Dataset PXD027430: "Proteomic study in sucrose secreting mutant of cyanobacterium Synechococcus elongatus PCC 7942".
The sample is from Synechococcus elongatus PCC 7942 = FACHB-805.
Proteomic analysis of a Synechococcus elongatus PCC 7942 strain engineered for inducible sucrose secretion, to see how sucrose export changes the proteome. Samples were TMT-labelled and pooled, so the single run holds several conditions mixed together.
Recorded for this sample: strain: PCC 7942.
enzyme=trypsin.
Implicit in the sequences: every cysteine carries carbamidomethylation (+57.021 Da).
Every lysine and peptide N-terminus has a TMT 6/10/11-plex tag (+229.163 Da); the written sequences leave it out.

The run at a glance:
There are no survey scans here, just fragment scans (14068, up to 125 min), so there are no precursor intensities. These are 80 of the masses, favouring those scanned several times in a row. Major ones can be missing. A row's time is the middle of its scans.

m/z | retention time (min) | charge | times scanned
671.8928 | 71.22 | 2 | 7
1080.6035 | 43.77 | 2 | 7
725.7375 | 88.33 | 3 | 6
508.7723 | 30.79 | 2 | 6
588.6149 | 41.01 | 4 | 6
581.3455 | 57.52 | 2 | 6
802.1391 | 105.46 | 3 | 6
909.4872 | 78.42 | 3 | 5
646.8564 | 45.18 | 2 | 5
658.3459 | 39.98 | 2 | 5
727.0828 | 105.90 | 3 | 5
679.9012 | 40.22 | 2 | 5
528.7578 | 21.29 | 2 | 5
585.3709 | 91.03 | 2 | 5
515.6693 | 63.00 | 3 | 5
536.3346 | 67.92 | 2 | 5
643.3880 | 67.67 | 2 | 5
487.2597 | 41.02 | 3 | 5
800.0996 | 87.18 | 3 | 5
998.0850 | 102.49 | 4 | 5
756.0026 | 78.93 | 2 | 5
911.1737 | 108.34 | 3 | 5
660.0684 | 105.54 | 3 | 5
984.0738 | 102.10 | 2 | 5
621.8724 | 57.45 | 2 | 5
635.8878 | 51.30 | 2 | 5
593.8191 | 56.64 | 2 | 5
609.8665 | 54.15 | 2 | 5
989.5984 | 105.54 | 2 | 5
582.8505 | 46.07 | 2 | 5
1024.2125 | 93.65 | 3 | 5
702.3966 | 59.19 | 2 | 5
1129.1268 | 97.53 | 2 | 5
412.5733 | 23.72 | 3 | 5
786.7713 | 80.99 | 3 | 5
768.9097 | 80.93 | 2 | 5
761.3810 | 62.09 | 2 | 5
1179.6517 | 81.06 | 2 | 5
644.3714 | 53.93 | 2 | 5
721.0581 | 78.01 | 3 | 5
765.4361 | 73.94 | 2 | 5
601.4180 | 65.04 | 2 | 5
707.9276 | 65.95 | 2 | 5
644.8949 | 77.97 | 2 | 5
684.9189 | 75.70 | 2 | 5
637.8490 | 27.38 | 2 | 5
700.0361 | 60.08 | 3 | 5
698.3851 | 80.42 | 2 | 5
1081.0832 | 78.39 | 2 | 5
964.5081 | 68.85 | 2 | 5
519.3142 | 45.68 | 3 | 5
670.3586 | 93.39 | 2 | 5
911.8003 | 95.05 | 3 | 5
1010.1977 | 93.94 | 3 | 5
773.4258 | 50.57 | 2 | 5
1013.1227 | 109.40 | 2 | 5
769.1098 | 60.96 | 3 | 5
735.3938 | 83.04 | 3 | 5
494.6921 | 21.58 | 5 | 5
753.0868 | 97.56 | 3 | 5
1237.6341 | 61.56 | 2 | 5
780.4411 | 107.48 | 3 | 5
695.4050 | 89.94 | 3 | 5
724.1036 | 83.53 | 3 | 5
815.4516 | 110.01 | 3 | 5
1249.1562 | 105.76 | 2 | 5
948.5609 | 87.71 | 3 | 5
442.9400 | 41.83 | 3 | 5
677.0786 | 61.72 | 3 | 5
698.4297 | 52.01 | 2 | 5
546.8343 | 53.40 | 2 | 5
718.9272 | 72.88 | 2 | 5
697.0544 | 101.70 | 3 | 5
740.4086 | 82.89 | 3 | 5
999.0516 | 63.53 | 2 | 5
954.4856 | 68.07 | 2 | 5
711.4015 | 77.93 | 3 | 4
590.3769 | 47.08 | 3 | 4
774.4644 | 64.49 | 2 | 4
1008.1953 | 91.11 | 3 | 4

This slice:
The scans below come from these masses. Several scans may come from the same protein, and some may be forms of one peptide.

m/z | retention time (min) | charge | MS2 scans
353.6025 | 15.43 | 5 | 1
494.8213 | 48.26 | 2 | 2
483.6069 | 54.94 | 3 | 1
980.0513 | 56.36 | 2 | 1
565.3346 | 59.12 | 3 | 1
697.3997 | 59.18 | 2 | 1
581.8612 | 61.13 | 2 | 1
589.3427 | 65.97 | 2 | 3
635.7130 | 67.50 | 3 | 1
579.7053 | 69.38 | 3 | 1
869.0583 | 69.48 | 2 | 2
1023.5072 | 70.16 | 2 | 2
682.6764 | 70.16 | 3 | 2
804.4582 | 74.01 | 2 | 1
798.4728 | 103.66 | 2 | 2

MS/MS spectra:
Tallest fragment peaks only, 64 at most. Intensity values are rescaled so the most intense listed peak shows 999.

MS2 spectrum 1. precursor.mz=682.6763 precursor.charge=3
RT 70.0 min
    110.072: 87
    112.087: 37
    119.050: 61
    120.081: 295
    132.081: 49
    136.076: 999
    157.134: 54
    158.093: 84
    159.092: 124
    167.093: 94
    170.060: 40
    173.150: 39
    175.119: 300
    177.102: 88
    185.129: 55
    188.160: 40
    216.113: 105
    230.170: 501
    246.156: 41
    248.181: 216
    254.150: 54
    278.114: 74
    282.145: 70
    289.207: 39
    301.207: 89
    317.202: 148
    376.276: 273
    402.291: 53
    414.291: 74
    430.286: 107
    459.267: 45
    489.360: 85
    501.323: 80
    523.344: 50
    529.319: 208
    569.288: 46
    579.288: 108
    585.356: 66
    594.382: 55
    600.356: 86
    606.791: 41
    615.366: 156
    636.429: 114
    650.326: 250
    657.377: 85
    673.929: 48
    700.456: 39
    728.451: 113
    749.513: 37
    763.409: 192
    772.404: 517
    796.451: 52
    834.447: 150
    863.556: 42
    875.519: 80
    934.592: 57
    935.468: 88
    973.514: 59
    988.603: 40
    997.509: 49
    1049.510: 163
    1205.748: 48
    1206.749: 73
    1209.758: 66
Peak labels:
175.119,y_1+ +R
579.288,y_4+ +FQE
650.326,y_5+ +A
763.409,y_6+ +I
834.447,y_7+ +A
997.509,y_8+ +Y
301.207,b_1+ +A
414.291,b_2+ +I
529.319,b_3+ +D
600.356,b_4+ +A
657.377,b_5+ +G
772.404,b_6+ +D
935.468,b_7+ +Y
1049.510,b_8+ +N
158.093,y_1-NH3+
501.323,a_3+
157.134,internal AI-CO
185.129,internal AI
278.114,internal YN
112.087,imm. R-NH3
120.081,imm. F
136.076,imm. Y
230.170,intact tag
Putative peptide: AIDAGDYNYAIAFQER, confident

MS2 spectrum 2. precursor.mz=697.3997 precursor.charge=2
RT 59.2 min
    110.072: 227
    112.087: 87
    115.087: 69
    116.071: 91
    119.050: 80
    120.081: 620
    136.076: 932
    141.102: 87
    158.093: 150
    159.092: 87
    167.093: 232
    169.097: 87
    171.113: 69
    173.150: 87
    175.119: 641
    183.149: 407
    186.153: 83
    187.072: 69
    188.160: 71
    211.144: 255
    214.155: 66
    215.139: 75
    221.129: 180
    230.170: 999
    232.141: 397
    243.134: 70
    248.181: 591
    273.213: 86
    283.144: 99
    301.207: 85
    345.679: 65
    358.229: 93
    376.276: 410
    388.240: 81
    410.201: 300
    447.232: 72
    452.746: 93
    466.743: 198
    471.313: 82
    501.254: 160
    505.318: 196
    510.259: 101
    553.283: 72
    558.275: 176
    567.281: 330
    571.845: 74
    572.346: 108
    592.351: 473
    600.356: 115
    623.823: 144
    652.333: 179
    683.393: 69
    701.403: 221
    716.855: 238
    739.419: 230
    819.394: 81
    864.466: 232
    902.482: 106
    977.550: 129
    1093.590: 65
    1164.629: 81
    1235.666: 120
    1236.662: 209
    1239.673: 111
Peak labels:
175.119,y_1+ +R
1093.590,y_9+
301.207,b_1+ +A
358.229,b_2+ +G
471.313,b_3+ +I
600.356,b_4+ +E
701.403,b_5+ +T
864.466,b_6+ +Y
977.550,b_7+ +L
158.093,y_1-NH3+
683.393,b_5-H2O+
273.213,a_1+
112.087,imm. R-NH3
136.076,imm. Y
230.170,intact tag
Putative peptide: AGIETYLIER, confident

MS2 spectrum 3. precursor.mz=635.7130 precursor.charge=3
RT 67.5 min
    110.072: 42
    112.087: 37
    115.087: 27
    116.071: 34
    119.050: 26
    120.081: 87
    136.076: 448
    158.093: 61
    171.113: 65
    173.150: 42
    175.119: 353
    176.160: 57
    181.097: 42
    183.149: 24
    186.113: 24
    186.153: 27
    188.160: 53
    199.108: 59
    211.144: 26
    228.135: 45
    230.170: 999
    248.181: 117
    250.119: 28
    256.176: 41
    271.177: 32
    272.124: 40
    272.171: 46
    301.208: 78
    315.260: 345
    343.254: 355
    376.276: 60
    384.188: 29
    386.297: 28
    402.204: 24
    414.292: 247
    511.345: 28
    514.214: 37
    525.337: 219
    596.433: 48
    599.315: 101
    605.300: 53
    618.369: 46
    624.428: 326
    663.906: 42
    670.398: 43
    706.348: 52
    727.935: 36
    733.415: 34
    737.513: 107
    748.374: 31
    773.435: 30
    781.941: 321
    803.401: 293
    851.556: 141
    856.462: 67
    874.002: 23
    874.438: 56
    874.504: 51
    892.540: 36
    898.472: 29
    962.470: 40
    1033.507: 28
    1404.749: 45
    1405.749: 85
Peak labels:
175.119,y_1+ +R
525.337,y_6++
618.369,y_8++ +AD
733.415,y_10++ +TE
781.941,y_11++ +P
343.254,b_1+ +I
670.398,b_4+ +PTE
856.462,b_6+ +AD
663.906,b_8++ +LK
727.935,b_9++ +Q
158.093,y_1-NH3+
271.177,y_2-NH3+
773.435,y_11-NH3++
315.260,a_1+
514.214,internal PTEAD
112.087,imm. R-NH3
136.076,imm. Y
230.170,intact tag
Putative peptide: IPTEADLKQYLR, confident
Probable co-eluting peptide: LM[Oxidation]EEVDAYIPTPER [z=3] - y_5+ 599.315, b_4+ 748.374, b_6+ 962.470, b_7+ 1033.507

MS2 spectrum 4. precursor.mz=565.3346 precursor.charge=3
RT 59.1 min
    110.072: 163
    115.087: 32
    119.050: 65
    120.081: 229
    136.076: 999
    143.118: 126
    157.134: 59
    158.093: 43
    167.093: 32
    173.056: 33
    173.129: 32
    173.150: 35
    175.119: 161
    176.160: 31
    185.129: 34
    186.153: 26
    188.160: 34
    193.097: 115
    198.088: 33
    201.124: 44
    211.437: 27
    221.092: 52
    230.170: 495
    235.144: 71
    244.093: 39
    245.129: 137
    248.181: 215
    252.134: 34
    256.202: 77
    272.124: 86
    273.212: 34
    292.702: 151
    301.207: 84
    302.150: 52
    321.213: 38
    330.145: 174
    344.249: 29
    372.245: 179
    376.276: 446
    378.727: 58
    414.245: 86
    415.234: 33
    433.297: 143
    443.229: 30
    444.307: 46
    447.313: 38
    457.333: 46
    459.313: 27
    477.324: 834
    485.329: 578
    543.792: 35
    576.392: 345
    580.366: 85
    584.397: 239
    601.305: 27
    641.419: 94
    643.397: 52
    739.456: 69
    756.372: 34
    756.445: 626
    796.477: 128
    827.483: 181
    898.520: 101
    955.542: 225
Peak labels:
376.276,y_1+ +K
477.324,y_2+ +T
576.392,y_3+ +V
739.456,y_4+ +Y
796.477,y_5+ +G
301.207,b_1+ +A
372.245,b_2+ +A
485.329,b_3+ +L
584.397,b_4+ +V
641.419,b_5+ +G
756.445,b_6+ +D
827.483,b_7+ +A
898.520,b_8+ +A
955.542,b_9+ +G
459.313,y_2-H2O+
273.212,a_1+
344.249,a_2+
457.333,a_3+
157.134,internal AL-CO
173.056,internal GD
173.129,internal VT-CO
185.129,internal AL
193.097,internal GY-CO
201.124,internal VT
221.092,internal GY
244.093,internal GDA
272.124,internal VGD
136.076,imm. Y
230.170,intact tag
Putative peptide: AALVGDAAGYVTK, confident

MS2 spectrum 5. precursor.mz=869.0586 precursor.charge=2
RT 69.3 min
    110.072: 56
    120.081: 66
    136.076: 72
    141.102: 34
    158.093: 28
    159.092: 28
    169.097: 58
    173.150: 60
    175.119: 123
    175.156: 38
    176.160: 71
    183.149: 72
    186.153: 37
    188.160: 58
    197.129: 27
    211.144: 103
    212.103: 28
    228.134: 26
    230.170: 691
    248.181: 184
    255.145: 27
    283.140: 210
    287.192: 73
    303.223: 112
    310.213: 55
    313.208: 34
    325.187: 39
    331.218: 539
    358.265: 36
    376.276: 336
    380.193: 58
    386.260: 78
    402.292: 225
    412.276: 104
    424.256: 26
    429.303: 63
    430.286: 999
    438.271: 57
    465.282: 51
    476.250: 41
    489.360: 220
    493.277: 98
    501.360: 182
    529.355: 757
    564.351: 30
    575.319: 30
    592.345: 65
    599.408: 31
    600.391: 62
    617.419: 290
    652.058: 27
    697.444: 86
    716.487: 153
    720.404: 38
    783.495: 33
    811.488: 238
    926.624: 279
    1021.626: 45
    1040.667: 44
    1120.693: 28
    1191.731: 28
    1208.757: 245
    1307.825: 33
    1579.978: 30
Peak labels:
376.276,y_1+ +K
489.360,y_2+ +L
617.419,y_3+ +Q
716.487,y_4+ +V
926.624,y_6+ +PL
1040.667,y_7+ +N
1208.757,y_9+ +PA
1307.825,y_10+ +V
331.218,b_1+ +T
430.286,b_2+ +V
529.355,b_3+ +V
697.444,b_5+ +PA
811.488,b_6+ +N
1021.626,b_8+ +PL
1120.693,b_9+ +V
358.265,y_1-H2O+
599.408,y_3-H2O+
600.391,y_3-NH3+
1191.731,y_9-NH3+
412.276,b_2-H2O+
303.223,a_1+
402.292,a_2+
501.360,a_3+
783.495,a_6+
141.102,internal PA-CO
169.097,internal PA
183.149,internal PL-CO
197.129,internal VP
211.144,internal PL
212.103,internal NP
228.134,internal VQ
283.140,internal PAN
310.213,internal PLV
325.187,internal NPL
380.193,internal PANP
424.256,internal NPLV
438.271,internal PLVQ
493.277,internal PANPL
592.345,internal PANPLV
230.170,intact tag
Putative peptide: TVVPANPLVQLK, confident

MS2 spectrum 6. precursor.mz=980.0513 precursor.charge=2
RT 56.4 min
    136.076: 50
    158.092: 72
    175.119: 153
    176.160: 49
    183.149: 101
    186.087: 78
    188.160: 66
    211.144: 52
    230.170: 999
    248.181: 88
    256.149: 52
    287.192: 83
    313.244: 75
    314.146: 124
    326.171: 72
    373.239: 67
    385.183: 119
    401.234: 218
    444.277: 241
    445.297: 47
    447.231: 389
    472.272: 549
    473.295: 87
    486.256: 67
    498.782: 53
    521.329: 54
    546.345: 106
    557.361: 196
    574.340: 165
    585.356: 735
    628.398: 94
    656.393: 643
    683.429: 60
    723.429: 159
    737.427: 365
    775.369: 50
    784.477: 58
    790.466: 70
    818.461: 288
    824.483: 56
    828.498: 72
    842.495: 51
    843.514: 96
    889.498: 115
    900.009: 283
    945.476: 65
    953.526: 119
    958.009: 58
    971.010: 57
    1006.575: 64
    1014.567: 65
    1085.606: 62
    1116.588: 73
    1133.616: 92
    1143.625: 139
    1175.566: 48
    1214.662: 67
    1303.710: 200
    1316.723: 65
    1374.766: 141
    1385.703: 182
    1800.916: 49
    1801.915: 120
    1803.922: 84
Peak labels:
486.256,y_5+
843.514,y_6+ +K
1006.575,y_7+ +Y
1303.710,y_10+ +PAE
287.192,b_1+ +G
401.234,b_2+ +N
472.272,b_3+ +A
585.356,b_4+ +L
656.393,b_5+ +A
824.483,b_7+ +PA
953.526,b_8+ +E
1116.588,b_9+ +Y
737.427,b_10++ +K
842.495,b_12++ +PI
900.009,b_13++ +D
373.239,a_2+
444.277,a_3+
557.361,a_4+
628.398,a_5+
158.092,internal NA-CO
183.149,internal PI-CO
186.087,internal NA
211.144,internal PI
326.171,internal PID
521.329,internal YK
683.429,internal KPID
818.461,internal PAEYK
136.076,imm. Y
230.170,intact tag
Putative peptide: GNALAPAEYKPIDAA, confident

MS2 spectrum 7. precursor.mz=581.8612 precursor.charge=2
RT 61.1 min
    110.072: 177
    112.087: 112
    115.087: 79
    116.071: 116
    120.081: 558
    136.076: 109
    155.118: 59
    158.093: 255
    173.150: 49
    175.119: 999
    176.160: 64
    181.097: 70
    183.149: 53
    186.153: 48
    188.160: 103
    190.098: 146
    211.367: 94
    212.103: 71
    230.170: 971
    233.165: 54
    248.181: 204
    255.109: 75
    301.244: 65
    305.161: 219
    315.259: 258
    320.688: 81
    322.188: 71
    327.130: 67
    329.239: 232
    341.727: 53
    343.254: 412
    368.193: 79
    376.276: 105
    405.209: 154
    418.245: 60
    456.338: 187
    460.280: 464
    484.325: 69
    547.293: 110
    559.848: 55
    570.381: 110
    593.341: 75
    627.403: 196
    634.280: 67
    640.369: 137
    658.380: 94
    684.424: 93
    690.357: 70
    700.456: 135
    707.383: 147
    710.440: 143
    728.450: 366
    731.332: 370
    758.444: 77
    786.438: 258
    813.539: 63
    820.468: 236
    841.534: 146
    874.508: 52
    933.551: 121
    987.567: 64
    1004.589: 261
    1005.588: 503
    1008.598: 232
Peak labels:
175.119,y_1+ +R
322.188,y_2+ +F
593.341,y_5+ +GTL
707.383,y_6+ +N
820.468,y_7+ +I
343.254,b_1+ +L
456.338,b_2+ +I
570.381,b_3+ +N
627.403,b_4+ +G
728.450,b_5+ +T
841.534,b_6+ +L
158.093,y_1-NH3+
305.161,y_2-NH3+
418.245,y_3-NH3+
690.357,y_6-NH3+
710.440,b_5-H2O+
315.259,a_1+
700.456,a_5+
813.539,a_6+
112.087,imm. R-NH3
120.081,imm. F
230.170,intact tag
Putative peptide: LINGTLFR, confident

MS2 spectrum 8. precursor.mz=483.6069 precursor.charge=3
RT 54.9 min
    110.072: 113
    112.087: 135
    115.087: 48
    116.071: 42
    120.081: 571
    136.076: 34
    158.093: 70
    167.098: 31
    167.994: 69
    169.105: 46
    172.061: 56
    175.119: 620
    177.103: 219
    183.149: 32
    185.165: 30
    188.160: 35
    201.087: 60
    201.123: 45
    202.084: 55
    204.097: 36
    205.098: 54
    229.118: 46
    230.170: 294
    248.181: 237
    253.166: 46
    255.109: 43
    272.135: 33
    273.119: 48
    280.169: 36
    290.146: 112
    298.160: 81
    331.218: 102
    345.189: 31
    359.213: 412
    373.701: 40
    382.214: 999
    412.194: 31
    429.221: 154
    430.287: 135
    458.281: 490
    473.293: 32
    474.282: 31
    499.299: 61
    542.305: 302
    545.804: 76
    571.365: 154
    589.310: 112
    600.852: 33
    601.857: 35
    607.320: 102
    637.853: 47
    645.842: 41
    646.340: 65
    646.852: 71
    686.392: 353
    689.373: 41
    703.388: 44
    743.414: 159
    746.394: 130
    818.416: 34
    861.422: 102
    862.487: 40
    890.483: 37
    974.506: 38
Peak labels:
175.119,y_1+ +R
290.146,y_2+ +D
280.169,y_4++ +LR
382.214,y_6++ +GF
545.804,y_9++ +VLD
359.213,b_1+ +E
458.281,b_2+ +V
571.365,b_3+ +L
686.392,b_4+ +D
743.414,b_5+ +G
890.483,b_6+ +F
637.853,b_9++ +LRD
158.093,y_1-NH3+
272.135,y_2-H2O+
273.119,y_2-NH3+
429.221,y_3-NH3+
542.305,y_4-NH3+
689.373,y_5-NH3+
345.189,y_5-NH3++
746.394,y_6-NH3+
373.701,y_6-NH3++
861.422,y_7-NH3+
974.506,y_8-NH3+
331.218,a_1+
430.287,a_2+
862.487,a_6+
177.103,internal GF-CO
201.123,internal LD-CO
205.098,internal GF
229.118,internal LD
474.282,internal GFLR
112.087,imm. R-NH3
120.081,imm. F
230.170,intact tag
Putative peptide: EVLDGFLRDR, confident

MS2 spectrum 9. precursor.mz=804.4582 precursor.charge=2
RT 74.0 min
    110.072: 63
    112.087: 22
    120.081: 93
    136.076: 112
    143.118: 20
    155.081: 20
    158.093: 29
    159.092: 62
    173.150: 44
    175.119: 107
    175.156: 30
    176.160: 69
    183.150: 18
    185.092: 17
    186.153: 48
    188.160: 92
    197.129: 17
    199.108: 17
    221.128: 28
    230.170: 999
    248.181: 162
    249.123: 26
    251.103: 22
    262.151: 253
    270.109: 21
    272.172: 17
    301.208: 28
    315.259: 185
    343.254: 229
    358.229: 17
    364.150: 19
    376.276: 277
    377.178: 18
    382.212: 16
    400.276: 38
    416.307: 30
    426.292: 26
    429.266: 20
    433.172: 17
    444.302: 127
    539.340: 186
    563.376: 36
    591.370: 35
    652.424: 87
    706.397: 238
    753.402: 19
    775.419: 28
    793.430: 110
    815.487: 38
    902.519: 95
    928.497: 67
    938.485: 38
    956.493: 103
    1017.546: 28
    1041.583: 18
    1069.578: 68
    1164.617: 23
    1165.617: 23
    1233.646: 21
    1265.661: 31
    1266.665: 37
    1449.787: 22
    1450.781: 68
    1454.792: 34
Peak labels:
376.276,y_1+ +K
539.340,y_2+ +Y
652.424,y_3+ +L
815.487,y_4+ +Y
902.519,y_5+ +S
1017.546,y_6+ +D
1164.617,y_7+ +F
1265.661,y_8+ +T
343.254,b_1+ +L
444.302,b_2+ +T
591.370,b_3+ +F
706.397,b_4+ +D
793.430,b_5+ +S
956.493,b_6+ +Y
1069.578,b_7+ +L
426.292,b_2-H2O+
775.419,b_5-H2O+
938.485,b_6-H2O+
315.259,a_1+
416.307,a_2+
563.376,a_3+
928.497,a_6+
1041.583,a_7+
221.128,internal TF-CO
249.123,internal TF
251.103,internal SY
364.150,internal TFD
120.081,imm. F
136.076,imm. Y
230.170,intact tag
1165.617,y_7+ isotope
1266.665,y_8+ isotope
Putative peptide: LTFDSYLYK, confident

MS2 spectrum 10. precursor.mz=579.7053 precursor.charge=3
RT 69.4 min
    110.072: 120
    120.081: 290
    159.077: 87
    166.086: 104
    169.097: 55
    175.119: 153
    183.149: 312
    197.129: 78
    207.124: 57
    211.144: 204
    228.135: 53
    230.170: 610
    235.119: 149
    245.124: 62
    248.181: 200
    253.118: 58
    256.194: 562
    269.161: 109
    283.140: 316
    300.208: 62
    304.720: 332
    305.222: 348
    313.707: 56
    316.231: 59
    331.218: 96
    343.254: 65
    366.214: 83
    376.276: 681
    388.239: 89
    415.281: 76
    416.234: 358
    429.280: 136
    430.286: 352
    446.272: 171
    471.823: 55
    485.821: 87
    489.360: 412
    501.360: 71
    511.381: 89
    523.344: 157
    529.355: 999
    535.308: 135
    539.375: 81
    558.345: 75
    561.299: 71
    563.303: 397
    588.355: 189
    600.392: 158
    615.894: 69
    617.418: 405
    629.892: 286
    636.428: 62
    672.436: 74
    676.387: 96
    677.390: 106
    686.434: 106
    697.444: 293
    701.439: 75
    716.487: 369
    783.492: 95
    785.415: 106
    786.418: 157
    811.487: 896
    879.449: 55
The same neutral mass as scan 5, at another charge and at about the same time. Shared peaks include that scan's b_2+, b_3+, b_5+, b_6+, y_1+, y_2+, y_3+ and y_4+.
Peak labels:
376.276,y_1+ +K
489.360,y_2+ +L
617.418,y_3+ +Q
716.487,y_4+ +V
331.218,b_1+ +T
430.286,b_2+ +V
529.355,b_3+ +V
697.444,b_5+ +PA
811.487,b_6+ +N
600.392,y_3-NH3+
501.360,a_3+
783.492,a_6+
283.140,internal PAN
230.170,intact tag
Putative peptide: TVVPANPLVQLK, confident

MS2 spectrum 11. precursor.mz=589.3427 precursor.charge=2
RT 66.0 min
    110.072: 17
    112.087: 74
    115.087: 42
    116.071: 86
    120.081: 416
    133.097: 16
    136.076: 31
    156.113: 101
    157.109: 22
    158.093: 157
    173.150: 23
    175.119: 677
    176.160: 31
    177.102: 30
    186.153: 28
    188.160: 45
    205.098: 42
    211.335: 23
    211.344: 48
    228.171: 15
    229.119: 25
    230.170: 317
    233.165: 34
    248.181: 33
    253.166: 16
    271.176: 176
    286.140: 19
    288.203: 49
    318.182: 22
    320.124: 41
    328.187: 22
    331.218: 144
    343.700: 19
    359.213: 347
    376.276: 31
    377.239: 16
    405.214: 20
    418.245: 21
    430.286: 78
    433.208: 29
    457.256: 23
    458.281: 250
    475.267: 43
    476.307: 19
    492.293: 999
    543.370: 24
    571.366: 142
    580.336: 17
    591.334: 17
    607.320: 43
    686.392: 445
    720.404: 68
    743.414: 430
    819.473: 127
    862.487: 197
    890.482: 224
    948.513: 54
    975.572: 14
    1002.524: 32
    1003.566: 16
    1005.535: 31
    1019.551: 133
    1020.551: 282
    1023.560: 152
Against scan 8, this peptide measures about 271.13 Da lighter. Shared peaks include scan 8's b_1+, b_2+, b_3+, b_4+, b_5+, b_6+ and y_1+.
Peak labels:
175.119,y_1+ +R
288.203,y_2+ +L
492.293,y_4+ +GF
607.320,y_5+ +D
720.404,y_6+ +L
819.473,y_7+ +V
359.213,b_1+ +E
458.281,b_2+ +V
571.366,b_3+ +L
686.392,b_4+ +D
743.414,b_5+ +G
890.482,b_6+ +F
1003.566,b_7+ +L
157.109,y_1-H2O+
158.093,y_1-NH3+
271.176,y_2-NH3+
418.245,y_3-NH3+
475.267,y_4-NH3+
331.218,a_1+
430.286,a_2+
543.370,a_3+
862.487,a_6+
975.572,a_7+
580.336,p-H2O++
177.102,internal GF-CO
205.098,internal GF
229.119,internal LD
286.140,internal LDG
318.182,internal GFL
320.124,internal DGF
328.187,internal VLD
433.208,internal LDGF
112.087,imm. R-NH3
120.081,imm. F
230.170,intact tag
Putative peptide: EVLDGFLR, confident

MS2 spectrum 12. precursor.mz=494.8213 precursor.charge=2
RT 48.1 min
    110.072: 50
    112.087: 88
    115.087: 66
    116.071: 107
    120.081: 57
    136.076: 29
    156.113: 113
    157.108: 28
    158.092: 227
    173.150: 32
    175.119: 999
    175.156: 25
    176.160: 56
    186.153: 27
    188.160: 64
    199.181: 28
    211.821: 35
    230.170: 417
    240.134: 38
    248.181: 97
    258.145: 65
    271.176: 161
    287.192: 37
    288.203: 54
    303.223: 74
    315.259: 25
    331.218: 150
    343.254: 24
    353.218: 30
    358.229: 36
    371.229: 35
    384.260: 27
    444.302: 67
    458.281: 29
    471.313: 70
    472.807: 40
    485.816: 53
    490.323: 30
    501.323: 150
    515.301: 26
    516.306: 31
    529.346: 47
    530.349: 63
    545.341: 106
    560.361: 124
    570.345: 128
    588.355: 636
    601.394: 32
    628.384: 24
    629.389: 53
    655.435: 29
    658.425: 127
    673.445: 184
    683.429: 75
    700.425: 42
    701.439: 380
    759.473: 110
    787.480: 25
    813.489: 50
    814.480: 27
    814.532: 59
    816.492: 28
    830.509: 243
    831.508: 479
Peak labels:
175.119,y_1+ +R
288.203,y_2+ +L
545.341,y_5+ +GSL
658.425,y_6+ +L
331.218,b_1+ +T
444.302,b_2+ +L
501.323,b_3+ +G
588.355,b_4+ +S
701.439,b_5+ +L
814.532,b_6+ +L
157.108,y_1-H2O+
158.092,y_1-NH3+
271.176,y_2-NH3+
384.260,y_3-NH3+
570.345,b_4-H2O+
683.429,b_5-H2O+
303.223,a_1+
560.361,a_4+
673.445,a_5+
485.816,p-H2O++
240.134,internal LGS-H2O
258.145,internal LGS
371.229,internal LGSL
112.087,imm. R-NH3
230.170,intact tag
Putative peptide: TLGSLLR, confident

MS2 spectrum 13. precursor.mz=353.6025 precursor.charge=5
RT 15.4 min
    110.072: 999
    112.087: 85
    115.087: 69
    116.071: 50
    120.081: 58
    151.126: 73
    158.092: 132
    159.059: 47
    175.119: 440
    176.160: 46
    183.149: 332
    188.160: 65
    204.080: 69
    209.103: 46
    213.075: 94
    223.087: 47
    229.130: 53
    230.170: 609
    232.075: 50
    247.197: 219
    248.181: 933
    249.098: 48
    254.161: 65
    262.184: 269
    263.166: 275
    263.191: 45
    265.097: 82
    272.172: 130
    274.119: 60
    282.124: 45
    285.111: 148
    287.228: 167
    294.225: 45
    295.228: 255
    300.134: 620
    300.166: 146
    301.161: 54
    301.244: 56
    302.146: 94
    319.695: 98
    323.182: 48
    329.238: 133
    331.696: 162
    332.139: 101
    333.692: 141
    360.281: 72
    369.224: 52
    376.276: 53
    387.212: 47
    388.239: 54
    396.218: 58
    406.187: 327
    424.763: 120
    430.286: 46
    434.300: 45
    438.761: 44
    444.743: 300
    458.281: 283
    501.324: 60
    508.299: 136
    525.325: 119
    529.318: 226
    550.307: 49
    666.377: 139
Peak labels:
175.119,y_1+ +R
272.172,y_2+ +P
525.325,y_4+ +PR
263.166,y_4++
331.696,y_5++ +H
396.218,y_6++ +E
444.743,y_7++ +P
329.238,b_1+ +V
458.281,b_2+ +E
529.318,b_3+ +A
666.377,b_4+ +H
333.692,b_4++
438.761,b_6++ +PI
158.092,y_1-NH3+
254.161,y_2-H2O+
508.299,y_4-NH3+
323.182,y_5-NH3++
387.212,y_6-H2O++
301.244,a_1+
430.286,a_2+
501.324,a_3+
110.072,imm. H
112.087,imm. R-NH3
230.170,intact tag
Putative peptide: VEAHPIPEHPRPR, confident

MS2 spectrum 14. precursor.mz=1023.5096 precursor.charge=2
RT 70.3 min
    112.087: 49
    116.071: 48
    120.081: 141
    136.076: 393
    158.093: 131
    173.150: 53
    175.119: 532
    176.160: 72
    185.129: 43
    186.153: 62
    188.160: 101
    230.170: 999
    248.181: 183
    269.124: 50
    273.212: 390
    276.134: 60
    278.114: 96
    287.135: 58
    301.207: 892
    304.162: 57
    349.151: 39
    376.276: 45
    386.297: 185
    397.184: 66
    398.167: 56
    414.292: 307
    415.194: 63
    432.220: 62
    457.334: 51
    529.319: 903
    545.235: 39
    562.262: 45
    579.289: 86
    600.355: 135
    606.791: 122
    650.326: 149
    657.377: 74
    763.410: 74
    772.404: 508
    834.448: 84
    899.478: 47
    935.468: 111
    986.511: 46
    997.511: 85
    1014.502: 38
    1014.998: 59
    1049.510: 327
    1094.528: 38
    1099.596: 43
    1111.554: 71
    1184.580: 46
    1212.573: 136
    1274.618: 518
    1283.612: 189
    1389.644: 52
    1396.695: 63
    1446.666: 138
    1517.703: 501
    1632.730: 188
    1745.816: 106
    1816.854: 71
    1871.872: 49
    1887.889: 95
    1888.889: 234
The same neutral mass as scan 1, at another charge and at about the same time. Shared peaks include scan 1's b_7+, b_8+, y_1+, y_4+, y_5+, y_6+, y_7+ and y_8+.
Peak labels:
175.119,y_1+ +R
304.162,y_2+ +E
432.220,y_3+ +Q
579.289,y_4+ +F
650.326,y_5+ +A
763.410,y_6+ +I
834.448,y_7+ +A
997.511,y_8+ +Y
1111.554,y_9+ +N
1274.618,y_10+ +Y
1389.644,y_11+ +D
1446.666,y_12+ +G
1517.703,y_13+ +A
1632.730,y_14+ +D
1745.816,y_15+ +I
301.207,b_1+ +A
414.292,b_2+ +I
529.319,b_3+ +D
600.355,b_4+ +A
657.377,b_5+ +G
772.404,b_6+ +D
935.468,b_7+ +Y
1049.510,b_8+ +N
1212.573,b_9+ +Y
1283.612,b_10+ +A
1396.695,b_11+ +I
158.093,y_1-NH3+
287.135,y_2-NH3+
415.194,y_3-NH3+
562.262,y_4-NH3+
1094.528,y_9-NH3+
273.212,a_1+
386.297,a_2+
1184.580,a_9+
1014.502,p-H2O++
1014.998,p-NH3++
185.129,internal AI
276.134,internal FQ
278.114,internal YN
349.151,internal NYA
112.087,imm. R-NH3
120.081,imm. F
136.076,imm. Y
230.170,intact tag
Putative peptide: AIDAGDYNYAIAFQER, confident

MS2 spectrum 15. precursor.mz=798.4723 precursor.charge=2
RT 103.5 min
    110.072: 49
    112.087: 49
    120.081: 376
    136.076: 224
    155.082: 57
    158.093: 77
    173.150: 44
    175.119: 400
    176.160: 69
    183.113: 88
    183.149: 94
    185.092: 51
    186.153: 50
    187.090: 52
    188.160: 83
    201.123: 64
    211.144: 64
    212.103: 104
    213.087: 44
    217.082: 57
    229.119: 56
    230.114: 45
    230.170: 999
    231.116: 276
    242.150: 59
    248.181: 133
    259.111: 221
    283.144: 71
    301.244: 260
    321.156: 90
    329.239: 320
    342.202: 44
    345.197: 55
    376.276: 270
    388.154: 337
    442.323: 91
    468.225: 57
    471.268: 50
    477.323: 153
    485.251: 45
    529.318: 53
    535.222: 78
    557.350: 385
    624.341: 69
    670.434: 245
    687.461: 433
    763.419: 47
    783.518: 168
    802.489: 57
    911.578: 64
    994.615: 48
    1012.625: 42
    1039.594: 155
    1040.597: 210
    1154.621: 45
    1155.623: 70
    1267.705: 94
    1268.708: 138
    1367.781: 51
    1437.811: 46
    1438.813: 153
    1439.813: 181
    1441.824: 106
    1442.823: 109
Peak labels:
175.119,y_1+ +R
485.251,y_3+ +FY
1039.594,y_8+
1154.621,y_9+ +D
1267.705,y_10+ +L
329.239,b_1+ +V
442.323,b_2+ +L
557.350,b_3+ +D
670.434,b_4+ +L
783.518,b_5+ +L
911.578,b_6+ +Q
1012.625,b_7+ +T
158.093,y_1-NH3+
321.156,y_2-NH3+
468.225,y_3-NH3+
994.615,b_7-H2O+
301.244,a_1+
342.202,internal LDL
112.087,imm. R-NH3
120.081,imm. F
136.076,imm. Y
230.170,intact tag
1268.708,y_10+ isotope
Putative peptide: VLDLLQTVFYR, confident

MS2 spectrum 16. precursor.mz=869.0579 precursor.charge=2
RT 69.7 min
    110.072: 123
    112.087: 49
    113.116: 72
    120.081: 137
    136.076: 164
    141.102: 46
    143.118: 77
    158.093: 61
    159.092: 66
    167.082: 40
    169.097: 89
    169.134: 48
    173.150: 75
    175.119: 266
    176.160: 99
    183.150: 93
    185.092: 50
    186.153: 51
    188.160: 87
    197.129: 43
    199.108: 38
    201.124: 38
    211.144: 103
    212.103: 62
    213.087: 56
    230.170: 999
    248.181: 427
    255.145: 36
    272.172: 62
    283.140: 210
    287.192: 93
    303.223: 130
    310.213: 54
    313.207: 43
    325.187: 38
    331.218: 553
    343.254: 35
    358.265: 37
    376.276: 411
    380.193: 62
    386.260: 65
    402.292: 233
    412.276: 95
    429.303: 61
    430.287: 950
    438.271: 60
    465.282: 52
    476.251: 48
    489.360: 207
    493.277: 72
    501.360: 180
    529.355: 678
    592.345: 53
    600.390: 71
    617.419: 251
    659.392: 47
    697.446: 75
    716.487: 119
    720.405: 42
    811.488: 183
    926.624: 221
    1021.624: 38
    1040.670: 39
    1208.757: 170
The same precursor as scan 5 and at about the same time. Shared peaks include scan 5's b_8+, y_1+, y_2+, y_3+, y_4+, y_6+, y_7+ and y_9+.
Peak labels:
376.276,y_1+ +K
489.360,y_2+ +L
617.419,y_3+ +Q
716.487,y_4+ +V
926.624,y_6+ +PL
1040.670,y_7+ +N
1208.757,y_9+ +PA
331.218,b_1+ +T
430.287,b_2+ +V
529.355,b_3+ +V
697.446,b_5+ +PA
811.488,b_6+ +N
1021.624,b_8+ +PL
358.265,y_1-H2O+
600.390,y_3-NH3+
412.276,b_2-H2O+
303.223,a_1+
402.292,a_2+
501.360,a_3+
141.102,internal PA-CO
169.097,internal PA
169.134,internal VP-CO
183.150,internal PL-CO
197.129,internal VP
211.144,internal PL
212.103,internal NP
283.140,internal PAN
310.213,internal PLV
325.187,internal NPL
380.193,internal PANP
438.271,internal PLVQ
493.277,internal PANPL
592.345,internal PANPLV
230.170,intact tag
Putative peptide: TVVPANPLVQLK, confident

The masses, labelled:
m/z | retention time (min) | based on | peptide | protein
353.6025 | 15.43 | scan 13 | VEAHPIPEHPRPR | Geranylgeranyl reductase (Q31RA2)
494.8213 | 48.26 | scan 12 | TLGSLLR | Geranylgeranyl reductase (Q31RA2)
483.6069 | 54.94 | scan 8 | EVLDGFLRDR | Geranylgeranyl reductase (Q31RA2)
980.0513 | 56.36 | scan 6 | GNALAPAEYKPIDAA | Geranylgeranyl reductase (Q31RA2)
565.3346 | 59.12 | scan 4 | AALVGDAAGYVTK | Geranylgeranyl reductase (Q31RA2)
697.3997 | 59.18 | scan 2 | AGIETYLIER | Geranylgeranyl reductase (Q31RA2)
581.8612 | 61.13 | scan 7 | LINGTLFR | Geranylgeranyl reductase (Q31RA2)
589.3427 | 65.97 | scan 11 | EVLDGFLR | Geranylgeranyl reductase (Q31RA2)
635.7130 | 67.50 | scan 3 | IPTEADLKQYLR | Geranylgeranyl reductase (Q31RA2)
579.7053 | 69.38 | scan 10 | TVVPANPLVQLK | Geranylgeranyl reductase (Q31RA2)
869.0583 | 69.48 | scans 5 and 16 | TVVPANPLVQLK | Geranylgeranyl reductase (Q31RA2)
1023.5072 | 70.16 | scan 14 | AIDAGDYNYAIAFQER | Geranylgeranyl reductase (Q31RA2)
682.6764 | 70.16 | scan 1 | AIDAGDYNYAIAFQER | Geranylgeranyl reductase (Q31RA2)
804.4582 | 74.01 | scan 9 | LTFDSYLYK | Geranylgeranyl reductase (Q31RA2)
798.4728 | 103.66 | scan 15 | VLDLLQTVFYR | Geranylgeranyl reductase (Q31RA2)

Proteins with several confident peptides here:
- Scans 1, 2, 3, 4, 5, 6, 7, 8, 9, 10, 11, 12, 13, 14, 15 and 16: 13 peptides of Geranylgeranyl reductase (Synpcc7942_0385, Q31RA2). These scans cover residues 66-75, 136-145, 153-160, 208-223, 298-310, 316-328, 358-369, 381-391, 411-431 and 436-457 of its 457 residues.